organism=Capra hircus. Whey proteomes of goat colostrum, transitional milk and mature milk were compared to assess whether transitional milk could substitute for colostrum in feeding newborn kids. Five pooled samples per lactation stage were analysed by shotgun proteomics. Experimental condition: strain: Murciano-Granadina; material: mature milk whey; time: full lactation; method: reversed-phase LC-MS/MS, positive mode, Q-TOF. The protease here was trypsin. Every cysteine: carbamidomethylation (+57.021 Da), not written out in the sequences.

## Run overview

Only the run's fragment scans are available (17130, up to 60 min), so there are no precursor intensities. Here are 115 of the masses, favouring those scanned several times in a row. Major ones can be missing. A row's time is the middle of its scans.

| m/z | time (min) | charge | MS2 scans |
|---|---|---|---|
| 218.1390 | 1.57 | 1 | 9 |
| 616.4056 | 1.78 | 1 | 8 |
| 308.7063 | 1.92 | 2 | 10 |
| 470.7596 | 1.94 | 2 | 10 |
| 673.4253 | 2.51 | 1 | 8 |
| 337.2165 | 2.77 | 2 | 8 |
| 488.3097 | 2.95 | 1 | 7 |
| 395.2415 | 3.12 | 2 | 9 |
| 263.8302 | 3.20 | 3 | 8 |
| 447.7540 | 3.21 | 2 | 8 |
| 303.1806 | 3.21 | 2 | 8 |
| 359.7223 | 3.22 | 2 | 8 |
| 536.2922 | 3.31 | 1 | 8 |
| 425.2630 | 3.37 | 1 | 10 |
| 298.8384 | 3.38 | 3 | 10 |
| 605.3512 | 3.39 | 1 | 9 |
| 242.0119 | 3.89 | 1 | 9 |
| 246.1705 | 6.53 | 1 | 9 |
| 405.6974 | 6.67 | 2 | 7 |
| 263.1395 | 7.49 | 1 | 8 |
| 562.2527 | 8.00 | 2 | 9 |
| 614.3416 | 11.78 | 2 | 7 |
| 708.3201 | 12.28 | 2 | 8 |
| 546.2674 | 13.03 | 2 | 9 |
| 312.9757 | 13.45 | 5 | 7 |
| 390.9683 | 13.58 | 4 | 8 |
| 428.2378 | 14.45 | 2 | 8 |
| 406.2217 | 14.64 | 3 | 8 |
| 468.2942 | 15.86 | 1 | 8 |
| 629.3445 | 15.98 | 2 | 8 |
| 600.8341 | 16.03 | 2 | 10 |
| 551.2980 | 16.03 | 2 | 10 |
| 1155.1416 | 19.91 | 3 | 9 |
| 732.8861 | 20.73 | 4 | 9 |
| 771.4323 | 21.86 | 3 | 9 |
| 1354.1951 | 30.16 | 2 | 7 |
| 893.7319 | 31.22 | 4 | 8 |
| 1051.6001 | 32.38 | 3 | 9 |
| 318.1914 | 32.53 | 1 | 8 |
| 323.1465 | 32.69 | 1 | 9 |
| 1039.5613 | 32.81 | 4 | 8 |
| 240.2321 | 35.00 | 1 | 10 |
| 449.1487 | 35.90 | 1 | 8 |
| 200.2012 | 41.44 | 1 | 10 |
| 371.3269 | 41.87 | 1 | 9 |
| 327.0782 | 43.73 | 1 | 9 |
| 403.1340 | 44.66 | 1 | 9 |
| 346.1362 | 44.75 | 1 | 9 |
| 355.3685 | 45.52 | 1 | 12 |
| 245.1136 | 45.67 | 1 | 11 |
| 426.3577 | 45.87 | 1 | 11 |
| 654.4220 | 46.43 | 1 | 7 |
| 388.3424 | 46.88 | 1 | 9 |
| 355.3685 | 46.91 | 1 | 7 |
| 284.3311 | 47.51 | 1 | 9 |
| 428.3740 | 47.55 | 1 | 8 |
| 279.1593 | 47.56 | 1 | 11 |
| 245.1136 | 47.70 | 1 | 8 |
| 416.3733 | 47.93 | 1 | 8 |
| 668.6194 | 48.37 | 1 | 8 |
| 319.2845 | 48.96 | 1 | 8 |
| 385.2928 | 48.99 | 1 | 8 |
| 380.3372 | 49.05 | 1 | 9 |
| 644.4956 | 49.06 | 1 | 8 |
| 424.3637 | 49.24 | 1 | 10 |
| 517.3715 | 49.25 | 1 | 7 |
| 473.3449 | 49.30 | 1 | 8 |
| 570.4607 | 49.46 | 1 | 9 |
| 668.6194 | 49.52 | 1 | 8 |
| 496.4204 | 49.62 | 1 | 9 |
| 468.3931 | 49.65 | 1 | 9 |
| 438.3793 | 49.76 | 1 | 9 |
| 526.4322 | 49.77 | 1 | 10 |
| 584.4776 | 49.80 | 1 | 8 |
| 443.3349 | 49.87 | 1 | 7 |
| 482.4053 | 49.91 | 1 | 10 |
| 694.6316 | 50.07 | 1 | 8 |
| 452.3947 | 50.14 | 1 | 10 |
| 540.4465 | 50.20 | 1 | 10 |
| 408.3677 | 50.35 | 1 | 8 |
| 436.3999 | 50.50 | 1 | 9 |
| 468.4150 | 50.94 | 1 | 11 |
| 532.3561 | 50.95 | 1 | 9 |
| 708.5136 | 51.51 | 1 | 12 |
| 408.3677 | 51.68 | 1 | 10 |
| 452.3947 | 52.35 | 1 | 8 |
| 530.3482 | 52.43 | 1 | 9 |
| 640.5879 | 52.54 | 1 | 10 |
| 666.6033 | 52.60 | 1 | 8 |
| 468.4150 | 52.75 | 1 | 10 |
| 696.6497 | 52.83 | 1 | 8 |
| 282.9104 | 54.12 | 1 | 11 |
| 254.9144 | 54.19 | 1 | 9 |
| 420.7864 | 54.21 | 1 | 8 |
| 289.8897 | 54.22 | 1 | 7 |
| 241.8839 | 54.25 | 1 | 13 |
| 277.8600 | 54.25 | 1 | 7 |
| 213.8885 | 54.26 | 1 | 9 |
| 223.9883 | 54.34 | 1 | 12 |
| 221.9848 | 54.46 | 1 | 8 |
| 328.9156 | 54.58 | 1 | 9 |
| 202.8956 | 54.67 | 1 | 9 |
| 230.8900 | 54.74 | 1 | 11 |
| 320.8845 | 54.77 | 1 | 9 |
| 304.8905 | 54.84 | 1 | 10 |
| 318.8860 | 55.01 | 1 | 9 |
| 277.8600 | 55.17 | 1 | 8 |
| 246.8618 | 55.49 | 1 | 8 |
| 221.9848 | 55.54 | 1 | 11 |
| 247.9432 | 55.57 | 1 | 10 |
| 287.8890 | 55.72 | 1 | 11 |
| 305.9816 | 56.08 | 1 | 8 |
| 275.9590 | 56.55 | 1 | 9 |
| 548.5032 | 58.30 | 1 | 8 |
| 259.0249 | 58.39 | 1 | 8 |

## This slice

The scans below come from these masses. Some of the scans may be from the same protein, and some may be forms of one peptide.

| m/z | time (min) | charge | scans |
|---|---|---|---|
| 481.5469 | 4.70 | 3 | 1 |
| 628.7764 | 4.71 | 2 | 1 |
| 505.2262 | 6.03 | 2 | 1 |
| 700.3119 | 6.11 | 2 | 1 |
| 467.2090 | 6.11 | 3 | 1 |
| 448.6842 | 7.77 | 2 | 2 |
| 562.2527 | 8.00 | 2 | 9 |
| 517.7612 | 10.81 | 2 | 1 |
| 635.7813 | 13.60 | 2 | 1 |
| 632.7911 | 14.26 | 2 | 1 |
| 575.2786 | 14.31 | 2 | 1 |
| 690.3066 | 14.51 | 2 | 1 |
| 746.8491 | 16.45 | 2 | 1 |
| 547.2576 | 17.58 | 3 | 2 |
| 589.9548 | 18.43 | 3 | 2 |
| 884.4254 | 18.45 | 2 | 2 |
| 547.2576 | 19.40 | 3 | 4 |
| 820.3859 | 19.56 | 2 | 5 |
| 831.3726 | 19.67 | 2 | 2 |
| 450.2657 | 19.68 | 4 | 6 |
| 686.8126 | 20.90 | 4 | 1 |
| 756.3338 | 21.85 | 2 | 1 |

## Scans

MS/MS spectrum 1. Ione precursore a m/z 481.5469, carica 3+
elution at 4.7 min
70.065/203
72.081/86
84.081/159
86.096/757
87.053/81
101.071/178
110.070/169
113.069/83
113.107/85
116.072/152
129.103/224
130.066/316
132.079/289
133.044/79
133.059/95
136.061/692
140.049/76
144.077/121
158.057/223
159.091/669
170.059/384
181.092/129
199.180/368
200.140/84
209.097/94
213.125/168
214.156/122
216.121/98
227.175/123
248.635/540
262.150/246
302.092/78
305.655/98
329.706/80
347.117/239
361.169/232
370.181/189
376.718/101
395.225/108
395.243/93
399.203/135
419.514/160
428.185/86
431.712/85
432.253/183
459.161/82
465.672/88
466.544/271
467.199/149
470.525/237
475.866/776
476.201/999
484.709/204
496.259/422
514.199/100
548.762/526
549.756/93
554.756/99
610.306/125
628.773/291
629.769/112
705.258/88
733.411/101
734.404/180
Best hit: WCKDDQNPHSR
Certainty: 99%
Fragment assignments: P immonium = 70.065; K-NH3 immonium = 84.081; Q immonium = 101.071; H immonium = 110.070; C(cam) immonium = 133.044; W immonium = 159.091; y4^2 = 248.635; y2 = 262.150; y5^2 = 305.655; b2 = 347.117; y6-NH3^2 = 361.169; y3 = 399.203; y10^3 = 419.514; b7-NH3^2 = 465.672; parent-NH3^3 = 475.866; y8-NH3^2 = 476.201; y8^2 = 484.709; y4 = 496.259; b8-NH3^2 = 514.199; y9^2 = 548.762; y5 = 610.306; y10^2 = 628.773; b5 = 705.258

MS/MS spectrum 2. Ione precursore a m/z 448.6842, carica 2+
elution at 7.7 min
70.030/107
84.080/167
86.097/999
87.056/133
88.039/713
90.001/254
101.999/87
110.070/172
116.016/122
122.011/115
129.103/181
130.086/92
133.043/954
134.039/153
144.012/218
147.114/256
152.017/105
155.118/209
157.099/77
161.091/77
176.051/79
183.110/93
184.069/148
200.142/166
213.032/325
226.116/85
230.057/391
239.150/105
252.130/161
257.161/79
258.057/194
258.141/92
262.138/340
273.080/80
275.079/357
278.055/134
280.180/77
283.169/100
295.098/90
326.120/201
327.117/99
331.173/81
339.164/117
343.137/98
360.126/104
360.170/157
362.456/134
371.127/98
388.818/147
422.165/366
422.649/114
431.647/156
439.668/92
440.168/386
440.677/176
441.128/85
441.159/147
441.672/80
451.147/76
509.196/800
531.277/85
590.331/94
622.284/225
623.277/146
Best hit: CNISCDK
Certainty: 98%
Fragment assignments: K-NH3 immonium = 84.080; L/I immonium = 86.097; N immonium = 87.056; D immonium = 88.039; y1-H2O = 129.103; y1-NH3 = 130.086; a1 = 133.043; y1 = 147.114; b2-NH3 = 258.057; y2 = 262.138; b2 = 275.079; a3 = 360.170; y3 = 422.165; parent-H2O^2 = 439.668; parent-NH3^2 = 440.168; y4 = 509.196; y5 = 622.284

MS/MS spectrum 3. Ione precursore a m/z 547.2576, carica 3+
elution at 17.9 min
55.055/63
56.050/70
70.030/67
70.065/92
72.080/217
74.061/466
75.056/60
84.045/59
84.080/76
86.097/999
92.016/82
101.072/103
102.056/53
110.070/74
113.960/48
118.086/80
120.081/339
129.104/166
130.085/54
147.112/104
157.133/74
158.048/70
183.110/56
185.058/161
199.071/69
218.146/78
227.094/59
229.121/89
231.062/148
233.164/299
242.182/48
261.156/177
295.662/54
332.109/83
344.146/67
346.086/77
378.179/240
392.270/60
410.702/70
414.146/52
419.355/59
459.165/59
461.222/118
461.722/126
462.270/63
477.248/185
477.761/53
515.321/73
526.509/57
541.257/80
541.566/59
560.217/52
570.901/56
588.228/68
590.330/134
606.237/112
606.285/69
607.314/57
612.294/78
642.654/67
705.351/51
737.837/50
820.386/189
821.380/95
Best hit: FLDDDLTDDIVCAK
Certainty: 99%
Fragment assignments: V immonium = 72.080; y1^2 = 74.061; K-NH3 immonium = 84.080; L/I immonium = 86.097; F immonium = 120.081; y1-NH3 = 130.085; y1 = 147.112; y2 = 218.146; internal DD = 231.062; a2 = 233.164; b2 = 261.156; internal TDD = 332.109; internal LDD = 344.146; internal DDD = 346.086; y3 = 378.179; y7^2 = 410.702; y8^2 = 461.222; y8^2 iso1 = 461.722; y4 = 477.248; parent-H2O^3 = 541.257; b5-H2O = 588.228; y5 = 590.330; b5 = 606.237; y6 = 705.351; y13-H2O^2 = 737.837; b7 = 820.386

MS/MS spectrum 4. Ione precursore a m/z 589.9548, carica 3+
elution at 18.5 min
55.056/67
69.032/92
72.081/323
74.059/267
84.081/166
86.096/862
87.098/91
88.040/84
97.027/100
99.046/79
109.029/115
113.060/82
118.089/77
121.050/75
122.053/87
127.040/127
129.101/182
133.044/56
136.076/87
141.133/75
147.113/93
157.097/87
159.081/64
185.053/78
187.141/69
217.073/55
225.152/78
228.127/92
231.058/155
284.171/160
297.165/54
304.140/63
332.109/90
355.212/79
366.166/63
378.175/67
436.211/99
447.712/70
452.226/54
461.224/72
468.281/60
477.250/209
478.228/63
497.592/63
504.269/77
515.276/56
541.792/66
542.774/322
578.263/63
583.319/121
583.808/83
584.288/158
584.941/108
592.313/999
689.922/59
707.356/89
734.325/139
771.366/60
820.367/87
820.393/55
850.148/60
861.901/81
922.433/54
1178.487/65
Relative to scan 3, this peptide measures about 128.09 Da heavier. The peaks in common include scan 3's y1, y1^2, y3, y4 and y8^2. Shifted by that mass: scan 3's b5 to 734.325 (b6 here).
Best hit: KFLDDDLTDDIVCAK
Certainty: 99%
Fragment assignments: V immonium = 72.081; y1^2 = 74.059; K-NH3 immonium = 84.081; L/I immonium = 86.096; L/I immonium iso1 = 87.098; D immonium = 88.040; y1-H2O = 129.101; C(cam) immonium = 133.044; y1 = 147.113; internal TDD = 332.109; y3 = 378.175; y8^2 = 461.224; y4 = 477.250; parent-NH3^3 = 584.288; b6 = 734.325; y14^2 = 820.367; y7 = 820.393

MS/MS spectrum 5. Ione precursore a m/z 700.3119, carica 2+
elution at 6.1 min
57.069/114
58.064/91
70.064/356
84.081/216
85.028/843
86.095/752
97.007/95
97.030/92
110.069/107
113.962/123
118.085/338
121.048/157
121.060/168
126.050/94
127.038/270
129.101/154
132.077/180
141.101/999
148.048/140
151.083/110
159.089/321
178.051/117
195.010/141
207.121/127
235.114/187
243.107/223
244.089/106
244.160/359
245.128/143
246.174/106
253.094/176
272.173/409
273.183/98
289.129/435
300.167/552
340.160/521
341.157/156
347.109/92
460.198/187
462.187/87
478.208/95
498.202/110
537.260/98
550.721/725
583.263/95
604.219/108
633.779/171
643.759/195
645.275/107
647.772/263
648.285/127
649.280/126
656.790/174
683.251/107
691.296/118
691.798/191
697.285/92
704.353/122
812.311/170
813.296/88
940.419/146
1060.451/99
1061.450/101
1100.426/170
Best hit: IWCKDDQNPHS
Certainty: 99%
Fragment assignments: P immonium = 70.064; K-NH3 immonium = 84.081; L/I immonium = 86.095; H immonium = 110.069; W immonium = 159.089; y2 = 243.107; a2 = 272.173; b2 = 300.167; y3 = 340.160; b3 = 460.198; y9^2 = 550.721; y10^2 = 643.759; parent-H2O^2 = 691.296; parent-H2O^2 iso1 = 691.798; y6 = 697.285; y7 = 812.311; b8 = 1060.451; b8 iso1 = 1061.450; y9 = 1100.426

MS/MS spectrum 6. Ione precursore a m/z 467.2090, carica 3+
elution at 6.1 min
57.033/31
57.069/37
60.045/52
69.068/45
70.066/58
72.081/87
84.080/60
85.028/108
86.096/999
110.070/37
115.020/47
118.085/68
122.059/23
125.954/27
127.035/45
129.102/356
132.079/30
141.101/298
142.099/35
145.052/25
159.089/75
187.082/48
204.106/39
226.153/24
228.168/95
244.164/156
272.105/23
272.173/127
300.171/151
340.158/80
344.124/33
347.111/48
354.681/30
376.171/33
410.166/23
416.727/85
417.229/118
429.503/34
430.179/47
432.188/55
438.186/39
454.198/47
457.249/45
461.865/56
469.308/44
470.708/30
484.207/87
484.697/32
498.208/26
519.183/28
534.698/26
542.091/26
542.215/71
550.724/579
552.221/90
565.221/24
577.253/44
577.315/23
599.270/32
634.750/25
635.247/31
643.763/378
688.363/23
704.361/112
The same neutral mass as scan 5, in a different charge state and at about the same time. The peaks in common include scan 5's b2, y3, y9^2 and y10^2.
Best hit: IWCKDDQNPHS
Certainty: 98%
Fragment assignments: S immonium = 60.045; P immonium = 70.066; K-NH3 immonium = 84.080; L/I immonium = 86.096; H immonium = 110.070; y2^2 = 122.059; W immonium = 159.089; a2 = 272.173; b2 = 300.171; y3 = 340.158; y4 = 454.198; y8^2 = 470.708; internal CKDD = 519.183; y9-NH3^2 = 542.215; y9^2 = 550.724; y10-H2O^2 = 634.750; y10-NH3^2 = 635.247; y10^2 = 643.763

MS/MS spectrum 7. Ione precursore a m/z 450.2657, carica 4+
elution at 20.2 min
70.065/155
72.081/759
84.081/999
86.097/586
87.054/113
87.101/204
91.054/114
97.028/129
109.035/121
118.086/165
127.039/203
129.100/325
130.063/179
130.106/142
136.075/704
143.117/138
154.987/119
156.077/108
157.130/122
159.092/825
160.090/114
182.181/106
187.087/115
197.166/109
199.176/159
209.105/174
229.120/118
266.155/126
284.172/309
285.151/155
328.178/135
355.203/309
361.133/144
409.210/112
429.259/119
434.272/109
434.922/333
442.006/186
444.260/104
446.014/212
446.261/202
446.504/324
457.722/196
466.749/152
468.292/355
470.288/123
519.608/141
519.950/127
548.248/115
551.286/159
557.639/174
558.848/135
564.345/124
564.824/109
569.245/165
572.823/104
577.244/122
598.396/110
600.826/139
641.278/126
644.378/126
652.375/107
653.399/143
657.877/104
Best hit: KILDKVGINYWLAHK
Certainty: 90%
Fragment assignments: V immonium = 72.081; K-NH3 immonium = 84.081; L/I immonium = 86.097; N immonium = 87.054; Y immonium = 136.075; W immonium = 159.092; y2 = 284.172; y3 = 355.203; b11^3 = 444.260; parent-NH3^4 = 446.014; parent-NH3^4 iso1 = 446.261; y7-NH3^2 = 457.722; y4 = 468.292; y9^2 = 551.286; b5 = 598.396; y10^2 = 600.826

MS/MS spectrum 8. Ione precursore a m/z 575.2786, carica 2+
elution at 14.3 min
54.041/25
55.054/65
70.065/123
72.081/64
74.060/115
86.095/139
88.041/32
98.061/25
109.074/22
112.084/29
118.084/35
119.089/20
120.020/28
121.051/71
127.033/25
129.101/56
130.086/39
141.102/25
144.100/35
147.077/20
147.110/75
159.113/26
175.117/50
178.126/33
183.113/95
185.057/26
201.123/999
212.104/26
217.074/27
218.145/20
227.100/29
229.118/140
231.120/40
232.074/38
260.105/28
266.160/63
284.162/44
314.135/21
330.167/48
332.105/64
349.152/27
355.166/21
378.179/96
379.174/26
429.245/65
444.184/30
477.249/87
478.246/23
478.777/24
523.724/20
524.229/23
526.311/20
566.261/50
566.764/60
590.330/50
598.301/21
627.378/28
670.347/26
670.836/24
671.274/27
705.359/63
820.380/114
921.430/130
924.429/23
Compared with scan 3, this peptide measures about 490.21 Da lighter. Shared peaks include scan 3's y3, y4, y5 and y6.
Best hit: DLTDDIVCAK
Certainty: 99%
Fragment assignments: V immonium = 72.081; T immonium = 74.060; L/I immonium = 86.095; y1-H2O = 129.101; y1-NH3 = 130.086; a2 = 201.123; b2 = 229.118; internal CA = 232.074; internal VC = 260.105; b3 = 330.167; internal TDD = 332.105; y3 = 378.179; y4 = 477.249; parent-H2O^2 = 566.261; parent-NH3^2 = 566.764; y5 = 590.330; y6 = 705.359; y7 = 820.380; y8 = 921.430

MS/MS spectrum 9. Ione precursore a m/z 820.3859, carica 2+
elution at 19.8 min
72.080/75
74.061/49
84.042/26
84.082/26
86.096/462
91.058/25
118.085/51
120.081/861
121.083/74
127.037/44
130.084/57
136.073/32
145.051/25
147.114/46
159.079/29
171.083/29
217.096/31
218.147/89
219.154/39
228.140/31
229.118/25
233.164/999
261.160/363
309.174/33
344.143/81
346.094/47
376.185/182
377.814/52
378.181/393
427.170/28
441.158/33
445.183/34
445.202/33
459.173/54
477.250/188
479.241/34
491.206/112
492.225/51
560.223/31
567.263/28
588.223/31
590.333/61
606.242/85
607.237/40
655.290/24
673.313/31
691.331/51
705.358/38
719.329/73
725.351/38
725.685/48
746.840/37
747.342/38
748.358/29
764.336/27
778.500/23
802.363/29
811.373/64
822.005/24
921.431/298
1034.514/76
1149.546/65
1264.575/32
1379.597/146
Same neutral mass as scan 3, in a different charge state, but 2 min later. Recurring here: scan 3's b2, b5, y1, y2, y3, y4, y5 and y6.
Best hit: FLDDDLTDDIVCAK
Certainty: 99%
Fragment assignments: V immonium = 72.080; T immonium = 74.061; K-NH3 immonium = 84.082; L/I immonium = 86.096; F immonium = 120.081; F immonium iso1 = 121.083; y1-NH3 = 130.084; y1 = 147.114; y2 = 218.147; internal LD = 229.118; a2 = 233.164; b2 = 261.160; internal LDD = 344.143; b3 = 376.185; y3 = 378.181; internal LDDD = 459.173; y4 = 477.250; b4 = 491.206; b5-H2O = 588.223; y5 = 590.333; b5 = 606.242; a6 = 691.331; y6 = 705.358; b6 = 719.329; y13^2 = 746.840; y13^2 iso1 = 747.342; b7-H2O = 802.363; parent-H2O^2 = 811.373; y8 = 921.431; y9 = 1034.514; y10 = 1149.546; y11 = 1264.575; y12 = 1379.597

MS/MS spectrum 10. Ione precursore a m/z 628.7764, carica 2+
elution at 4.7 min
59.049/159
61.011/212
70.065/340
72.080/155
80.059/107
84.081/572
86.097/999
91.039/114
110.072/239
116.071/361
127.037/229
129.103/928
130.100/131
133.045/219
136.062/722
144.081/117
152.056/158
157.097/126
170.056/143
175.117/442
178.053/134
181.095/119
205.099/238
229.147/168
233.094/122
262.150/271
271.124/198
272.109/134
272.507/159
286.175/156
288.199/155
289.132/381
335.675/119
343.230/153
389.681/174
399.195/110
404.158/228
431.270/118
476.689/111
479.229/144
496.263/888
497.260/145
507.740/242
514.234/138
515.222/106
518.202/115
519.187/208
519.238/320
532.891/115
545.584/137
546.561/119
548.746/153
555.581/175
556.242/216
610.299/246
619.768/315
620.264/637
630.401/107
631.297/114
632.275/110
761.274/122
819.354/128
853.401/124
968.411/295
Compared with scan 1, this peptide measures about 186.08 Da lighter. Shared peaks include that scan's y2, y4 and y5. Shifted by that mass: that scan's b5 to 519.187 (b4 here).
Best hit: CKDDQNPHSR
Certainty: 99%
Fragment assignments: P immonium = 70.065; K-NH3 immonium = 84.081; H immonium = 110.072; a1 = 133.045; y1 = 175.117; y2 = 262.150; b2-H2O = 271.124; b2-NH3 = 272.109; b2 = 289.132; b3 = 404.158; y4-NH3 = 479.229; y4 = 496.263; b4 = 519.187; y5 = 610.299; parent-H2O^2 = 619.768; parent-NH3^2 = 620.264; b6 = 761.274; y7 = 853.401; y8 = 968.411

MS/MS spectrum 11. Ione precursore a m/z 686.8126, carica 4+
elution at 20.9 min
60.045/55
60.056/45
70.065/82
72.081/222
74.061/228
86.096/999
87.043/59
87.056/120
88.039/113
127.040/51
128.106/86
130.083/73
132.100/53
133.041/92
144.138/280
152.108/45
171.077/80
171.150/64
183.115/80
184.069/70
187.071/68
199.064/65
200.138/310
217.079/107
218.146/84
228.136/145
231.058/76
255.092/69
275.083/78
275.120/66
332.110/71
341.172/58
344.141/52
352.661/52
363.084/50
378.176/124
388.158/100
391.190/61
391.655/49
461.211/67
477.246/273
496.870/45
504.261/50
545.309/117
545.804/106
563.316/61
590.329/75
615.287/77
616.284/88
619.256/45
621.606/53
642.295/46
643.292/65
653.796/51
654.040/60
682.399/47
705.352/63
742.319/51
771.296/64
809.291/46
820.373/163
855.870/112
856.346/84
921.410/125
Against scan 4, the neutral mass is about 976.38 Da heavier. Shared peaks include that scan's y1^2, y3 and y4.
Best hit: NICNISCDKFLDDDLTDDIVCAK
Certainty: 99%
Fragment assignments: S immonium = 60.045; V immonium = 72.081; y1^2 = 74.061; L/I immonium = 86.096; a1 = 87.056; D immonium = 88.039; y1-NH3 = 130.083; C(cam) immonium = 133.041; a2 = 200.138; internal TD = 217.079; y2 = 218.146; b2 = 228.136; internal DD = 231.058; internal LDD = 344.141; y3 = 378.176; b3 = 388.158; y8^2 = 461.211; y4 = 477.246; y5 = 590.329; b5 = 615.287; y6 = 705.352; y7 = 820.373; b14^2 = 855.870; y8 = 921.410

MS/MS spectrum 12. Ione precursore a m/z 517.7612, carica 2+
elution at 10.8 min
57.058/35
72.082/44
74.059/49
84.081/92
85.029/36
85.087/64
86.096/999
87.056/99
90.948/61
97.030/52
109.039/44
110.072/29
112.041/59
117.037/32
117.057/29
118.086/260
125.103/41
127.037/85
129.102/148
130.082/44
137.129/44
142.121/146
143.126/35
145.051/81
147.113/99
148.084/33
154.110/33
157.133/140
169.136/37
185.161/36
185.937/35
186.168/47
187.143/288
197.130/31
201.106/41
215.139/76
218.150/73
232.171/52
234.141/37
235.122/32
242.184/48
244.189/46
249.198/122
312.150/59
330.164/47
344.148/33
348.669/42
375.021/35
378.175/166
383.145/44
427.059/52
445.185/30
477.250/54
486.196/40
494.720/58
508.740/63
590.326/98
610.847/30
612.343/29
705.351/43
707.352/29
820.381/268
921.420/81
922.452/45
Relative to scan 8, this peptide measures about 115.03 Da lighter. Recurring here: that scan's y3, y4, y5, y6, y7 and y8. Shifted by that mass: scan 8's b3 to 215.139 (b2 here).
Best hit: LTDDIVCAK
Certainty: 90%
Fragment assignments: V immonium = 72.082; T immonium = 74.059; K-NH3 immonium = 84.081; L/I immonium = 86.096; y1-H2O = 129.102; y1 = 147.113; a2 = 187.143; b2-H2O = 197.130; b2 = 215.139; y2 = 218.150; b3-H2O = 312.150; b3 = 330.164; y3 = 378.175; b4 = 445.185; y4 = 477.250; y5 = 590.326; y6 = 705.351; y7 = 820.381; y8 = 921.420

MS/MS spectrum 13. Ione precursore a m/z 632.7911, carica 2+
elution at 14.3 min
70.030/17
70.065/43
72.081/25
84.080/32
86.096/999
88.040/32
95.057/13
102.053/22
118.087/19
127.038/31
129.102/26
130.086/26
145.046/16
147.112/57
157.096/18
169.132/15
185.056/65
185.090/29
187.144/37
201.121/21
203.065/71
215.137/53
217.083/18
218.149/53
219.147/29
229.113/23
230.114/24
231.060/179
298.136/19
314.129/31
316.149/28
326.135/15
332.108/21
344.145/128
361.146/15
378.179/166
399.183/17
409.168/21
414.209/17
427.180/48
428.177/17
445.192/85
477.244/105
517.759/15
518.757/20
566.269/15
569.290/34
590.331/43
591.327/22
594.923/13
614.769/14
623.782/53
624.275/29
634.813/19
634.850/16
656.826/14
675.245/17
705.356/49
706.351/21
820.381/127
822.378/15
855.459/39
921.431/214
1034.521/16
Relative to scan 8, this peptide measures about 115.03 Da heavier. The peaks in common include scan 8's y3, y4, y5, y6, y7 and y8. Shifted by that mass: that scan's b2 to 344.145 (b3 here), b3 to 445.192 (b4 here).
Best hit: DDLTDDIVCAK
Certainty: 99%
Fragment assignments: V immonium = 72.081; K-NH3 immonium = 84.080; L/I immonium = 86.096; a1 = 88.040; y1-H2O = 129.102; y1-NH3 = 130.086; y1 = 147.112; internal LT-CO = 187.144; y2-NH3 = 201.121; a2 = 203.065; internal LT = 215.137; y2 = 218.149; b2 = 231.060; a3 = 316.149; b3-H2O = 326.135; internal TDD = 332.108; b3 = 344.145; y3 = 378.179; b4-H2O = 427.180; b4 = 445.192; y4 = 477.244; y9^2 = 517.759; y10-H2O^2 = 566.269; y5 = 590.331; parent-H2O^2 = 623.782; parent-NH3^2 = 624.275; b6 = 675.245; y6 = 705.356; y7 = 820.381; y8 = 921.431; y9 = 1034.521

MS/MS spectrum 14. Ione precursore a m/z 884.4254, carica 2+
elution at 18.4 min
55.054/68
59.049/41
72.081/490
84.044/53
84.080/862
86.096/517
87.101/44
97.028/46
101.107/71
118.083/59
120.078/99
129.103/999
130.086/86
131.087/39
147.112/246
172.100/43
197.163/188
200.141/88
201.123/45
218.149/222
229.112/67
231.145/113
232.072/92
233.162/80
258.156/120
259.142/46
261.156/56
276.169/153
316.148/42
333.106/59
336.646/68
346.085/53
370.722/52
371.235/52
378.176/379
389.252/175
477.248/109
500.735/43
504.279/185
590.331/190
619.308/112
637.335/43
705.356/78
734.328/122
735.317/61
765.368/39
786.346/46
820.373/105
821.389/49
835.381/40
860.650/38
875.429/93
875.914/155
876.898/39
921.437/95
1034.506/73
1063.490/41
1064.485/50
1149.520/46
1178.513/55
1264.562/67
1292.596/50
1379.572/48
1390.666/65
The same neutral mass as scan 4, at another charge and at about the same time. Shared peaks include that scan's b6, y1, y3 and y4.
Best hit: KFLDDDLTDDIVCAK
Certainty: 99%
Fragment assignments: V immonium = 72.081; K-NH3 immonium = 84.080; L/I immonium = 86.096; L/I immonium iso1 = 87.101; a1 = 101.107; F immonium = 120.078; y1-H2O = 129.103; y1-NH3 = 130.086; y1 = 147.112; y2-NH3 = 201.123; y2 = 218.149; internal CA = 232.072; internal FL-CO = 233.162; b2-H2O = 258.156; b2-NH3 = 259.142; internal FL = 261.156; b2 = 276.169; internal DDD = 346.085; y3 = 378.176; b3 = 389.252; y4 = 477.248; b4 = 504.279; y5 = 590.331; b5 = 619.308; y6 = 705.356; b6 = 734.328; y7 = 820.373; parent-H2O^2 = 875.429; parent-NH3^2 = 875.914; y8 = 921.437; y9 = 1034.506; b9 = 1063.490; b9 iso1 = 1064.485; y10 = 1149.520; b10 = 1178.513; y11 = 1264.562; y12 = 1379.572; b12 = 1390.666

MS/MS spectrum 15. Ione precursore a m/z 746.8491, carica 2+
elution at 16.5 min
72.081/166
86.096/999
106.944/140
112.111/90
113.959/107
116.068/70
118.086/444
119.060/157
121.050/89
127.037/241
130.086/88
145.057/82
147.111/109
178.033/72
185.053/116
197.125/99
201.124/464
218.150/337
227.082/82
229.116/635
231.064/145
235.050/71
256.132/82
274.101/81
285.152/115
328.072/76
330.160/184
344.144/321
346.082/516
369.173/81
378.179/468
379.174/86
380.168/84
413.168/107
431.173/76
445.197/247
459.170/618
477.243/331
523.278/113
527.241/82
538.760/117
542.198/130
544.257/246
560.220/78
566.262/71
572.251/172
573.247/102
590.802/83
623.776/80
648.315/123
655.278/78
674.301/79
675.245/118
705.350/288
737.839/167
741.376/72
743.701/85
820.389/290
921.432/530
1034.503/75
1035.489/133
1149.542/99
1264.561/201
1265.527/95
Against scan 3, the neutral mass is about 147.07 Da lighter. Shared peaks include that scan's y1, y2, y3, y4 and y6. Moved by the same mass: that scan's b5 to 459.170 (b4 here).
Best hit: LDDDLTDDIVCAK
Certainty: 99%
Fragment assignments: V immonium = 72.081; L/I immonium = 86.096; y1-NH3 = 130.086; y1 = 147.111; a2 = 201.124; y2 = 218.150; b2 = 229.116; b3 = 344.144; y3 = 378.179; a4 = 431.173; b4 = 459.170; y4 = 477.243; a5 = 544.257; y10-H2O^2 = 566.262; b5 = 572.251; y11-H2O^2 = 623.776; b6-H2O = 655.278; y6 = 705.350; parent-H2O^2 = 737.839; y7 = 820.389; y8 = 921.432; y9 = 1034.503; y10 = 1149.542; y11 = 1264.561

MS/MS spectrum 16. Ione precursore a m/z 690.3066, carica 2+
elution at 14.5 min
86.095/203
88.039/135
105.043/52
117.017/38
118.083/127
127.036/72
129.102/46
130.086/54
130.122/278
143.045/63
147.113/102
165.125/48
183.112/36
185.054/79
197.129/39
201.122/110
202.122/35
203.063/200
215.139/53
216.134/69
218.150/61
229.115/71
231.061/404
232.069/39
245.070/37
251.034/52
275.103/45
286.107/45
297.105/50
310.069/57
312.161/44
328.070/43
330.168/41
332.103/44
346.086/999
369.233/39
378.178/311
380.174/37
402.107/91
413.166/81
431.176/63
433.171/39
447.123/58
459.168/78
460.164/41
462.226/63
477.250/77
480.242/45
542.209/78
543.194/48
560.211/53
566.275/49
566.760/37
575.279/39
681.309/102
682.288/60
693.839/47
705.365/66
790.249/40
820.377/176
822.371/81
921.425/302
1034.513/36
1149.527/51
Compared with scan 15, this peptide measures about 113.09 Da lighter. Recurring here: scan 15's y2, y3, y4, y6, y7, y8, y9 and y10. Moved by the same mass: scan 15's b3 to 231.061 (b2 here), b4 to 346.086 (b3 here), b5 to 459.168 (b4 here).
Best hit: DDDLTDDIVCAK
Certainty: 99%
Fragment assignments: L/I immonium = 86.095; a1 = 88.039; y1-H2O = 129.102; y1-NH3 = 130.086; y1 = 147.113; internal LT-H2O = 197.129; y2-NH3 = 201.122; a2 = 203.063; internal LT = 215.139; y2 = 218.150; internal DL = 229.115; b2 = 231.061; b3-H2O = 328.070; b3 = 346.086; y3 = 378.178; a4 = 431.176; b4 = 459.168; y4 = 477.250; b5-H2O = 542.209; b5 = 560.211; y10-H2O^2 = 566.275; y10-NH3^2 = 566.760; y10^2 = 575.279; parent-H2O^2 = 681.309; y6 = 705.365; y7 = 820.377; y8 = 921.425; y9 = 1034.513; y10 = 1149.527

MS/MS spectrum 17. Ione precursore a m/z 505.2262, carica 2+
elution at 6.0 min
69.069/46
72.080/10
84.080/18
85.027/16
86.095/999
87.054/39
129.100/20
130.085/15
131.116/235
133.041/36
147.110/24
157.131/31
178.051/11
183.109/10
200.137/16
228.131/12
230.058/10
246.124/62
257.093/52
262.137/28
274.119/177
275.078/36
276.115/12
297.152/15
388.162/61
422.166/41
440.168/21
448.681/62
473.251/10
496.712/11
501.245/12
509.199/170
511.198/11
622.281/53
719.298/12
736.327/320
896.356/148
Against scan 2, the neutral mass is about 113.08 Da heavier. Recurring here: scan 2's y1, y2, y3, y4 and y5. Shifted by that mass: that scan's b2 to 388.162 (b3 here).
Best hit: ICNISCDK
Certainty: 99%
Fragment assignments: K-NH3 immonium = 84.080; L/I immonium = 86.095; N immonium = 87.054; y1-H2O = 129.100; y1-NH3 = 130.085; C(cam) immonium = 133.041; y1 = 147.110; internal NI-CO = 200.137; internal NI = 228.131; a2 = 246.124; y2 = 262.137; b2 = 274.119; internal CN = 275.078; b3 = 388.162; y3 = 422.166; y7-NH3^2 = 440.168; y7^2 = 448.681; a4 = 473.251; parent-NH3^2 = 496.712; b4 = 501.245; y4 = 509.199; y5 = 622.281; y6-NH3 = 719.298; y6 = 736.327; y7 = 896.356

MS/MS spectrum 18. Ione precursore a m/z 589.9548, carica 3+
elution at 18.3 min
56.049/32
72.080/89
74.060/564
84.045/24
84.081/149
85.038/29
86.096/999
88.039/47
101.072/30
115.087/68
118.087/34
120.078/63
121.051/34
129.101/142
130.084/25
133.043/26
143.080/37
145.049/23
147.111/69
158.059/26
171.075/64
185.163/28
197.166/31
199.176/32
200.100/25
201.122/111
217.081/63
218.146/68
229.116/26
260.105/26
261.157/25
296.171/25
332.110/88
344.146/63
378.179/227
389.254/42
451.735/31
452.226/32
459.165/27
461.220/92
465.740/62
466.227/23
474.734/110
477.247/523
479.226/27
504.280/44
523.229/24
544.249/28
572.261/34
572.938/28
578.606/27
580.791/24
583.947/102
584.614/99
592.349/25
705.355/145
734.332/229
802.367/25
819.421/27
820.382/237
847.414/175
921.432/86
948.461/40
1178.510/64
The same precursor as scan 4 and at about the same time. Shared peaks include scan 4's b6, y1, y1^2, y3, y4, y7 and y8^2.
Best hit: KFLDDDLTDDIVCAK
Certainty: 99%
Fragment assignments: V immonium = 72.080; y1^2 = 74.060; K-NH3 immonium = 84.081; L/I immonium = 86.096; D immonium = 88.039; F immonium = 120.078; y1-H2O = 129.101; y1-NH3 = 130.084; C(cam) immonium = 133.043; y1 = 147.111; y2-NH3 = 201.122; internal TD = 217.081; y2 = 218.146; internal LD = 229.116; internal VC = 260.105; internal FL = 261.157; internal TDD = 332.110; internal LDD = 344.146; y3 = 378.179; b3 = 389.254; y8^2 = 461.220; b8-NH3^2 = 466.227; b8^2 = 474.734; y4 = 477.247; b4 = 504.280; parent-H2O^3 = 583.947; y6 = 705.355; b6 = 734.332; y7-H2O = 802.367; a7 = 819.421; y7 = 820.382; b7 = 847.414; y8 = 921.432; b8 = 948.461; b10 = 1178.510

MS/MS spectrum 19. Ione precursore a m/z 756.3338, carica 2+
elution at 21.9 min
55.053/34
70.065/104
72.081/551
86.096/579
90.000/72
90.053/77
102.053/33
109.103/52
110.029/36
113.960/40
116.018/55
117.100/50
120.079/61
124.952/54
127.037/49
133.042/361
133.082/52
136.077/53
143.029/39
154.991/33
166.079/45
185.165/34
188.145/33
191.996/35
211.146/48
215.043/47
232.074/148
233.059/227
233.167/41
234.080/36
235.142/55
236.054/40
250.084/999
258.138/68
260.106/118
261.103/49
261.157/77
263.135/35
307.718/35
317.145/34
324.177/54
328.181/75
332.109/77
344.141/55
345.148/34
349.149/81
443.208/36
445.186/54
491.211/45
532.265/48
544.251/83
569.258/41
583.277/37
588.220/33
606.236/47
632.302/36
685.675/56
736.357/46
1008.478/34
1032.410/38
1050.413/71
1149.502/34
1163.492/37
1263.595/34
Compared with scan 3, the neutral mass is about 128.10 Da lighter. Shared peaks include scan 3's b2 and b5. Shifted by that mass: that scan's y2 to 90.053 (y1 here), y3 to 250.084 (y2 here), y4 to 349.149 (y3 here).
Best hit: FLDDDLTDDIVCA
Certainty: 99%
Fragment assignments: V immonium = 72.081; L/I immonium = 86.096; y1 = 90.053; F immonium = 120.079; C(cam) immonium = 133.042; y2-H2O = 232.074; a2 = 233.167; y2 = 250.084; internal VC = 260.106; b2 = 261.157; internal DIV = 328.181; internal LDD = 344.141; y3 = 349.149; internal DDIV = 443.208; internal DDLT = 445.186; b4 = 491.211; b5-H2O = 588.220; b5 = 606.236; b9-H2O = 1032.410; b9 = 1050.413; b10 = 1163.492

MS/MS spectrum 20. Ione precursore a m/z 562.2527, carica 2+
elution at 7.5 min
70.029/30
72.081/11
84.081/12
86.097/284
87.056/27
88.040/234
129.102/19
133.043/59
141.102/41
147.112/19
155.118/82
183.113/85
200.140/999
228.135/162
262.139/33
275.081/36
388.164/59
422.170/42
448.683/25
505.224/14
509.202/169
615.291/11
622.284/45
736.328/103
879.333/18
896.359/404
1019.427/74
Relative to scan 17, the neutral mass is about 114.05 Da heavier. Recurring here: scan 17's y1, y2, y3, y4, y5, y6, y7 and y7^2. Moved by the same mass: scan 17's b2 to 388.164 (b3 here), b4 to 615.291 (b5 here).
Best hit: NICNISCDK
Certainty: 99%
Fragment assignments: K-NH3 immonium = 84.081; L/I immonium = 86.097; a1 = 87.056; D immonium = 88.040; y1-H2O = 129.102; C(cam) immonium = 133.043; y1 = 147.112; a2 = 200.140; b2 = 228.135; y2 = 262.139; internal CN = 275.081; b3 = 388.164; y3 = 422.170; y7^2 = 448.683; y8^2 = 505.224; y4 = 509.202; b5 = 615.291; y5 = 622.284; y6 = 736.328; y7-NH3 = 879.333; y7 = 896.359

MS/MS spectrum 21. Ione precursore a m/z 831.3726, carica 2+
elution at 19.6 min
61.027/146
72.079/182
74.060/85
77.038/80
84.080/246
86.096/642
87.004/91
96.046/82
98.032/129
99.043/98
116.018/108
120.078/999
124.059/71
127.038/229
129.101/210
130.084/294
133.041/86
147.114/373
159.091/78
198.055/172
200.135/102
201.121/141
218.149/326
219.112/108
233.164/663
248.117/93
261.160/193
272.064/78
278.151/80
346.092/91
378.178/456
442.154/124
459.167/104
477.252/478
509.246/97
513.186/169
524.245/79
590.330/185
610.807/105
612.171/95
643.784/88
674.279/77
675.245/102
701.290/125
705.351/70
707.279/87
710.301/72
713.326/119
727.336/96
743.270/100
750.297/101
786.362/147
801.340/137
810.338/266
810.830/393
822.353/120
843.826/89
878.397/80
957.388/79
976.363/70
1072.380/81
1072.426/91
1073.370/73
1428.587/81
Relative to scan 9, this peptide measures about 21.97 Da heavier. The peaks in common include that scan's b2, y1, y2, y3, y4, y5 and y6.
Best hit: FLDDDLTDDIVCAK with a sodium ion in place of a proton (+21.982 Da) (unlocalised)
Certainty: 90%
Fragment assignments: V immonium = 72.079; T immonium = 74.060; K-NH3 immonium = 84.080; L/I immonium = 86.096; F immonium = 120.078; y1-H2O = 129.101; y1-NH3 = 130.084; C(cam) immonium = 133.041; y1 = 147.114; y2-NH3 = 201.121; y2 = 218.149; a2 = 233.164; b2 = 261.160; y3 = 378.178; y4 = 477.252; y5 = 590.330; y11^2 = 643.784; y12^2 = 701.290; y6 = 705.351; parent-H2O^2 = 822.353; b8 = 957.388; b9 = 1072.426

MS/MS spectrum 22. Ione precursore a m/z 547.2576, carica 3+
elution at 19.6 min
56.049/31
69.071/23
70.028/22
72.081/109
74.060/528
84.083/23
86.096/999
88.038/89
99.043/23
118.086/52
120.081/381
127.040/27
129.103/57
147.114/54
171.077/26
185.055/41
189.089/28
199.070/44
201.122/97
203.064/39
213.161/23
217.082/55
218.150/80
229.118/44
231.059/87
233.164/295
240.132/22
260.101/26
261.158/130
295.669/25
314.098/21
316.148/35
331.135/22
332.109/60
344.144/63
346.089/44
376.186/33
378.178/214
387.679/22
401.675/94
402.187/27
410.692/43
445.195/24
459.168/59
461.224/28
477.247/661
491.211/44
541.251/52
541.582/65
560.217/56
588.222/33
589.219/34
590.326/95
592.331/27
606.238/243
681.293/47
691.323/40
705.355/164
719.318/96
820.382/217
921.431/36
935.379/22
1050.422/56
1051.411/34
The same precursor as scan 3, but 2 min later. The peaks in common include scan 3's y1^2, y2, y3, y4, y5, y6, y7^2 and y8^2.
Best hit: FLDDDLTDDIVCAK
Certainty: 99%
Fragment assignments: V immonium = 72.081; y1^2 = 74.060; L/I immonium = 86.096; D immonium = 88.038; F immonium = 120.081; y1-H2O = 129.103; y1 = 147.114; internal TD-H2O = 199.070; y2-NH3 = 201.122; internal DD-CO = 203.064; internal IV = 213.161; internal TD = 217.082; y2 = 218.150; internal LD = 229.118; internal DD = 231.059; a2 = 233.164; b2 = 261.158; y5^2 = 295.669; internal TDD-H2O = 314.098; internal TDD = 332.109; internal LDD = 344.144; internal DDD = 346.089; b3 = 376.186; y3 = 378.178; y7-NH3^2 = 402.187; y7^2 = 410.692; internal DDLT = 445.195; internal LDDD = 459.168; y8^2 = 461.224; y4 = 477.247; b4 = 491.211; parent-H2O^3 = 541.251; parent-NH3^3 = 541.582; b5-H2O = 588.222; y5 = 590.326; b5 = 606.238; y12-H2O^2 = 681.293; a6 = 691.323; y6 = 705.355; b6 = 719.318; b7 = 820.382; y8 = 921.431; b9 = 1050.422

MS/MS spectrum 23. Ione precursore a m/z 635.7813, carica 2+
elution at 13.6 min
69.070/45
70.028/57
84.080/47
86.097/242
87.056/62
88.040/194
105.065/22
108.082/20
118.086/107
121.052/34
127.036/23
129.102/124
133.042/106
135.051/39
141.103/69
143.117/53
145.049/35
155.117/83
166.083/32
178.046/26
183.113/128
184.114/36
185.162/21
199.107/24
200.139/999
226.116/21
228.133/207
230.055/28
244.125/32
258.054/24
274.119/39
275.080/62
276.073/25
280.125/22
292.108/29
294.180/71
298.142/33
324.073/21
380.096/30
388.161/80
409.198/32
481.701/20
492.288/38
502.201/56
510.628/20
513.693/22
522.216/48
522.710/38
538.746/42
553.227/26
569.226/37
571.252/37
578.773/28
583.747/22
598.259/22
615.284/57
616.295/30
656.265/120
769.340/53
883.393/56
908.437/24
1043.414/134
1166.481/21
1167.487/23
Against scan 20, the neutral mass is about 147.06 Da heavier. Recurring here: that scan's b2, b3 and b5. Shifted by that mass: scan 20's y2 to 409.198 (y3 here), y3 to 569.226 (y4 here), y4 to 656.265 (y5 here), y5 to 769.340 (y6 here), y6 to 883.393 (y7 here).
Best hit: NICNISCDKF
Certainty: 99%
Fragment assignments: K-NH3 immonium = 84.080; L/I immonium = 86.097; a1 = 87.056; D immonium = 88.040; C(cam) immonium = 133.042; y1 = 166.083; a2 = 200.139; b2 = 228.133; internal DK = 244.125; internal IC = 274.119; internal CN = 275.080; y2 = 294.180; b3 = 388.161; y3 = 409.198; b4 = 502.201; y8-NH3^2 = 513.693; y8^2 = 522.216; b9^2 = 553.227; y4 = 569.226; b5-NH3 = 598.259; b5 = 615.284; y5 = 656.265; y6 = 769.340; y7 = 883.393; y8 = 1043.414

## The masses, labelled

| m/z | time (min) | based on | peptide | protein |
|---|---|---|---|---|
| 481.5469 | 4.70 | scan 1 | WCKDDQNPHSR | LALBA |
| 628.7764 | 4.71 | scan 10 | CKDDQNPHSR | LALBA |
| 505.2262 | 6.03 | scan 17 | ICNISCDK | LALBA |
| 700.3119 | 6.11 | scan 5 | IWCKDDQNPHS | LALBA |
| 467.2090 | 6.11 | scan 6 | IWCKDDQNPHS | LALBA |
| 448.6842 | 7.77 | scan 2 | CNISCDK | LALBA |
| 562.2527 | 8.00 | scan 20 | NICNISCDK | LALBA |
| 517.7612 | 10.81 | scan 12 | LTDDIVCAK | LALBA |
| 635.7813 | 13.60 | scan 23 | NICNISCDKF | LALBA |
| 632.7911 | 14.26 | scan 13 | DDLTDDIVCAK | LALBA |
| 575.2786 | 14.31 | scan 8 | DLTDDIVCAK | LALBA |
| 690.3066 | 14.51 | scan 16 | DDDLTDDIVCAK | LALBA |
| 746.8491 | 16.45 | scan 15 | LDDDLTDDIVCAK | LALBA |
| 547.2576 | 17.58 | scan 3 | FLDDDLTDDIVCAK | LALBA |
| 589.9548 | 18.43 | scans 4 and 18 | KFLDDDLTDDIVCAK | LALBA |
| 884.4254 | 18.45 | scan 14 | KFLDDDLTDDIVCAK | LALBA |
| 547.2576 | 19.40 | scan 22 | FLDDDLTDDIVCAK | LALBA |
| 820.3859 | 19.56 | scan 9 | FLDDDLTDDIVCAK | LALBA |
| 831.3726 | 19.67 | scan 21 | FLDDDLTDDIVCAK plus a sodium ion in place of a proton (+21.982 Da), site not determined | LALBA |
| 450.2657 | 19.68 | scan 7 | KILDKVGINYWLAHK | LALBA |
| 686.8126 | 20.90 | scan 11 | NICNISCDKFLDDDLTDDIVCAK | LALBA |
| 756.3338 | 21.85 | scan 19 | FLDDDLTDDIVCA | LALBA |

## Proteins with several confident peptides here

- Scans 1, 2, 3, 4, 5, 6, 7, 8, 9, 10, 11, 12, 13, 14, 15, 16, 17, 18, 19, 20, 21, 22 and 23: 17 peptides of Alpha-lactalbumin (LALBA, P00712). These scans cover residues 78-127 of its 142 residues.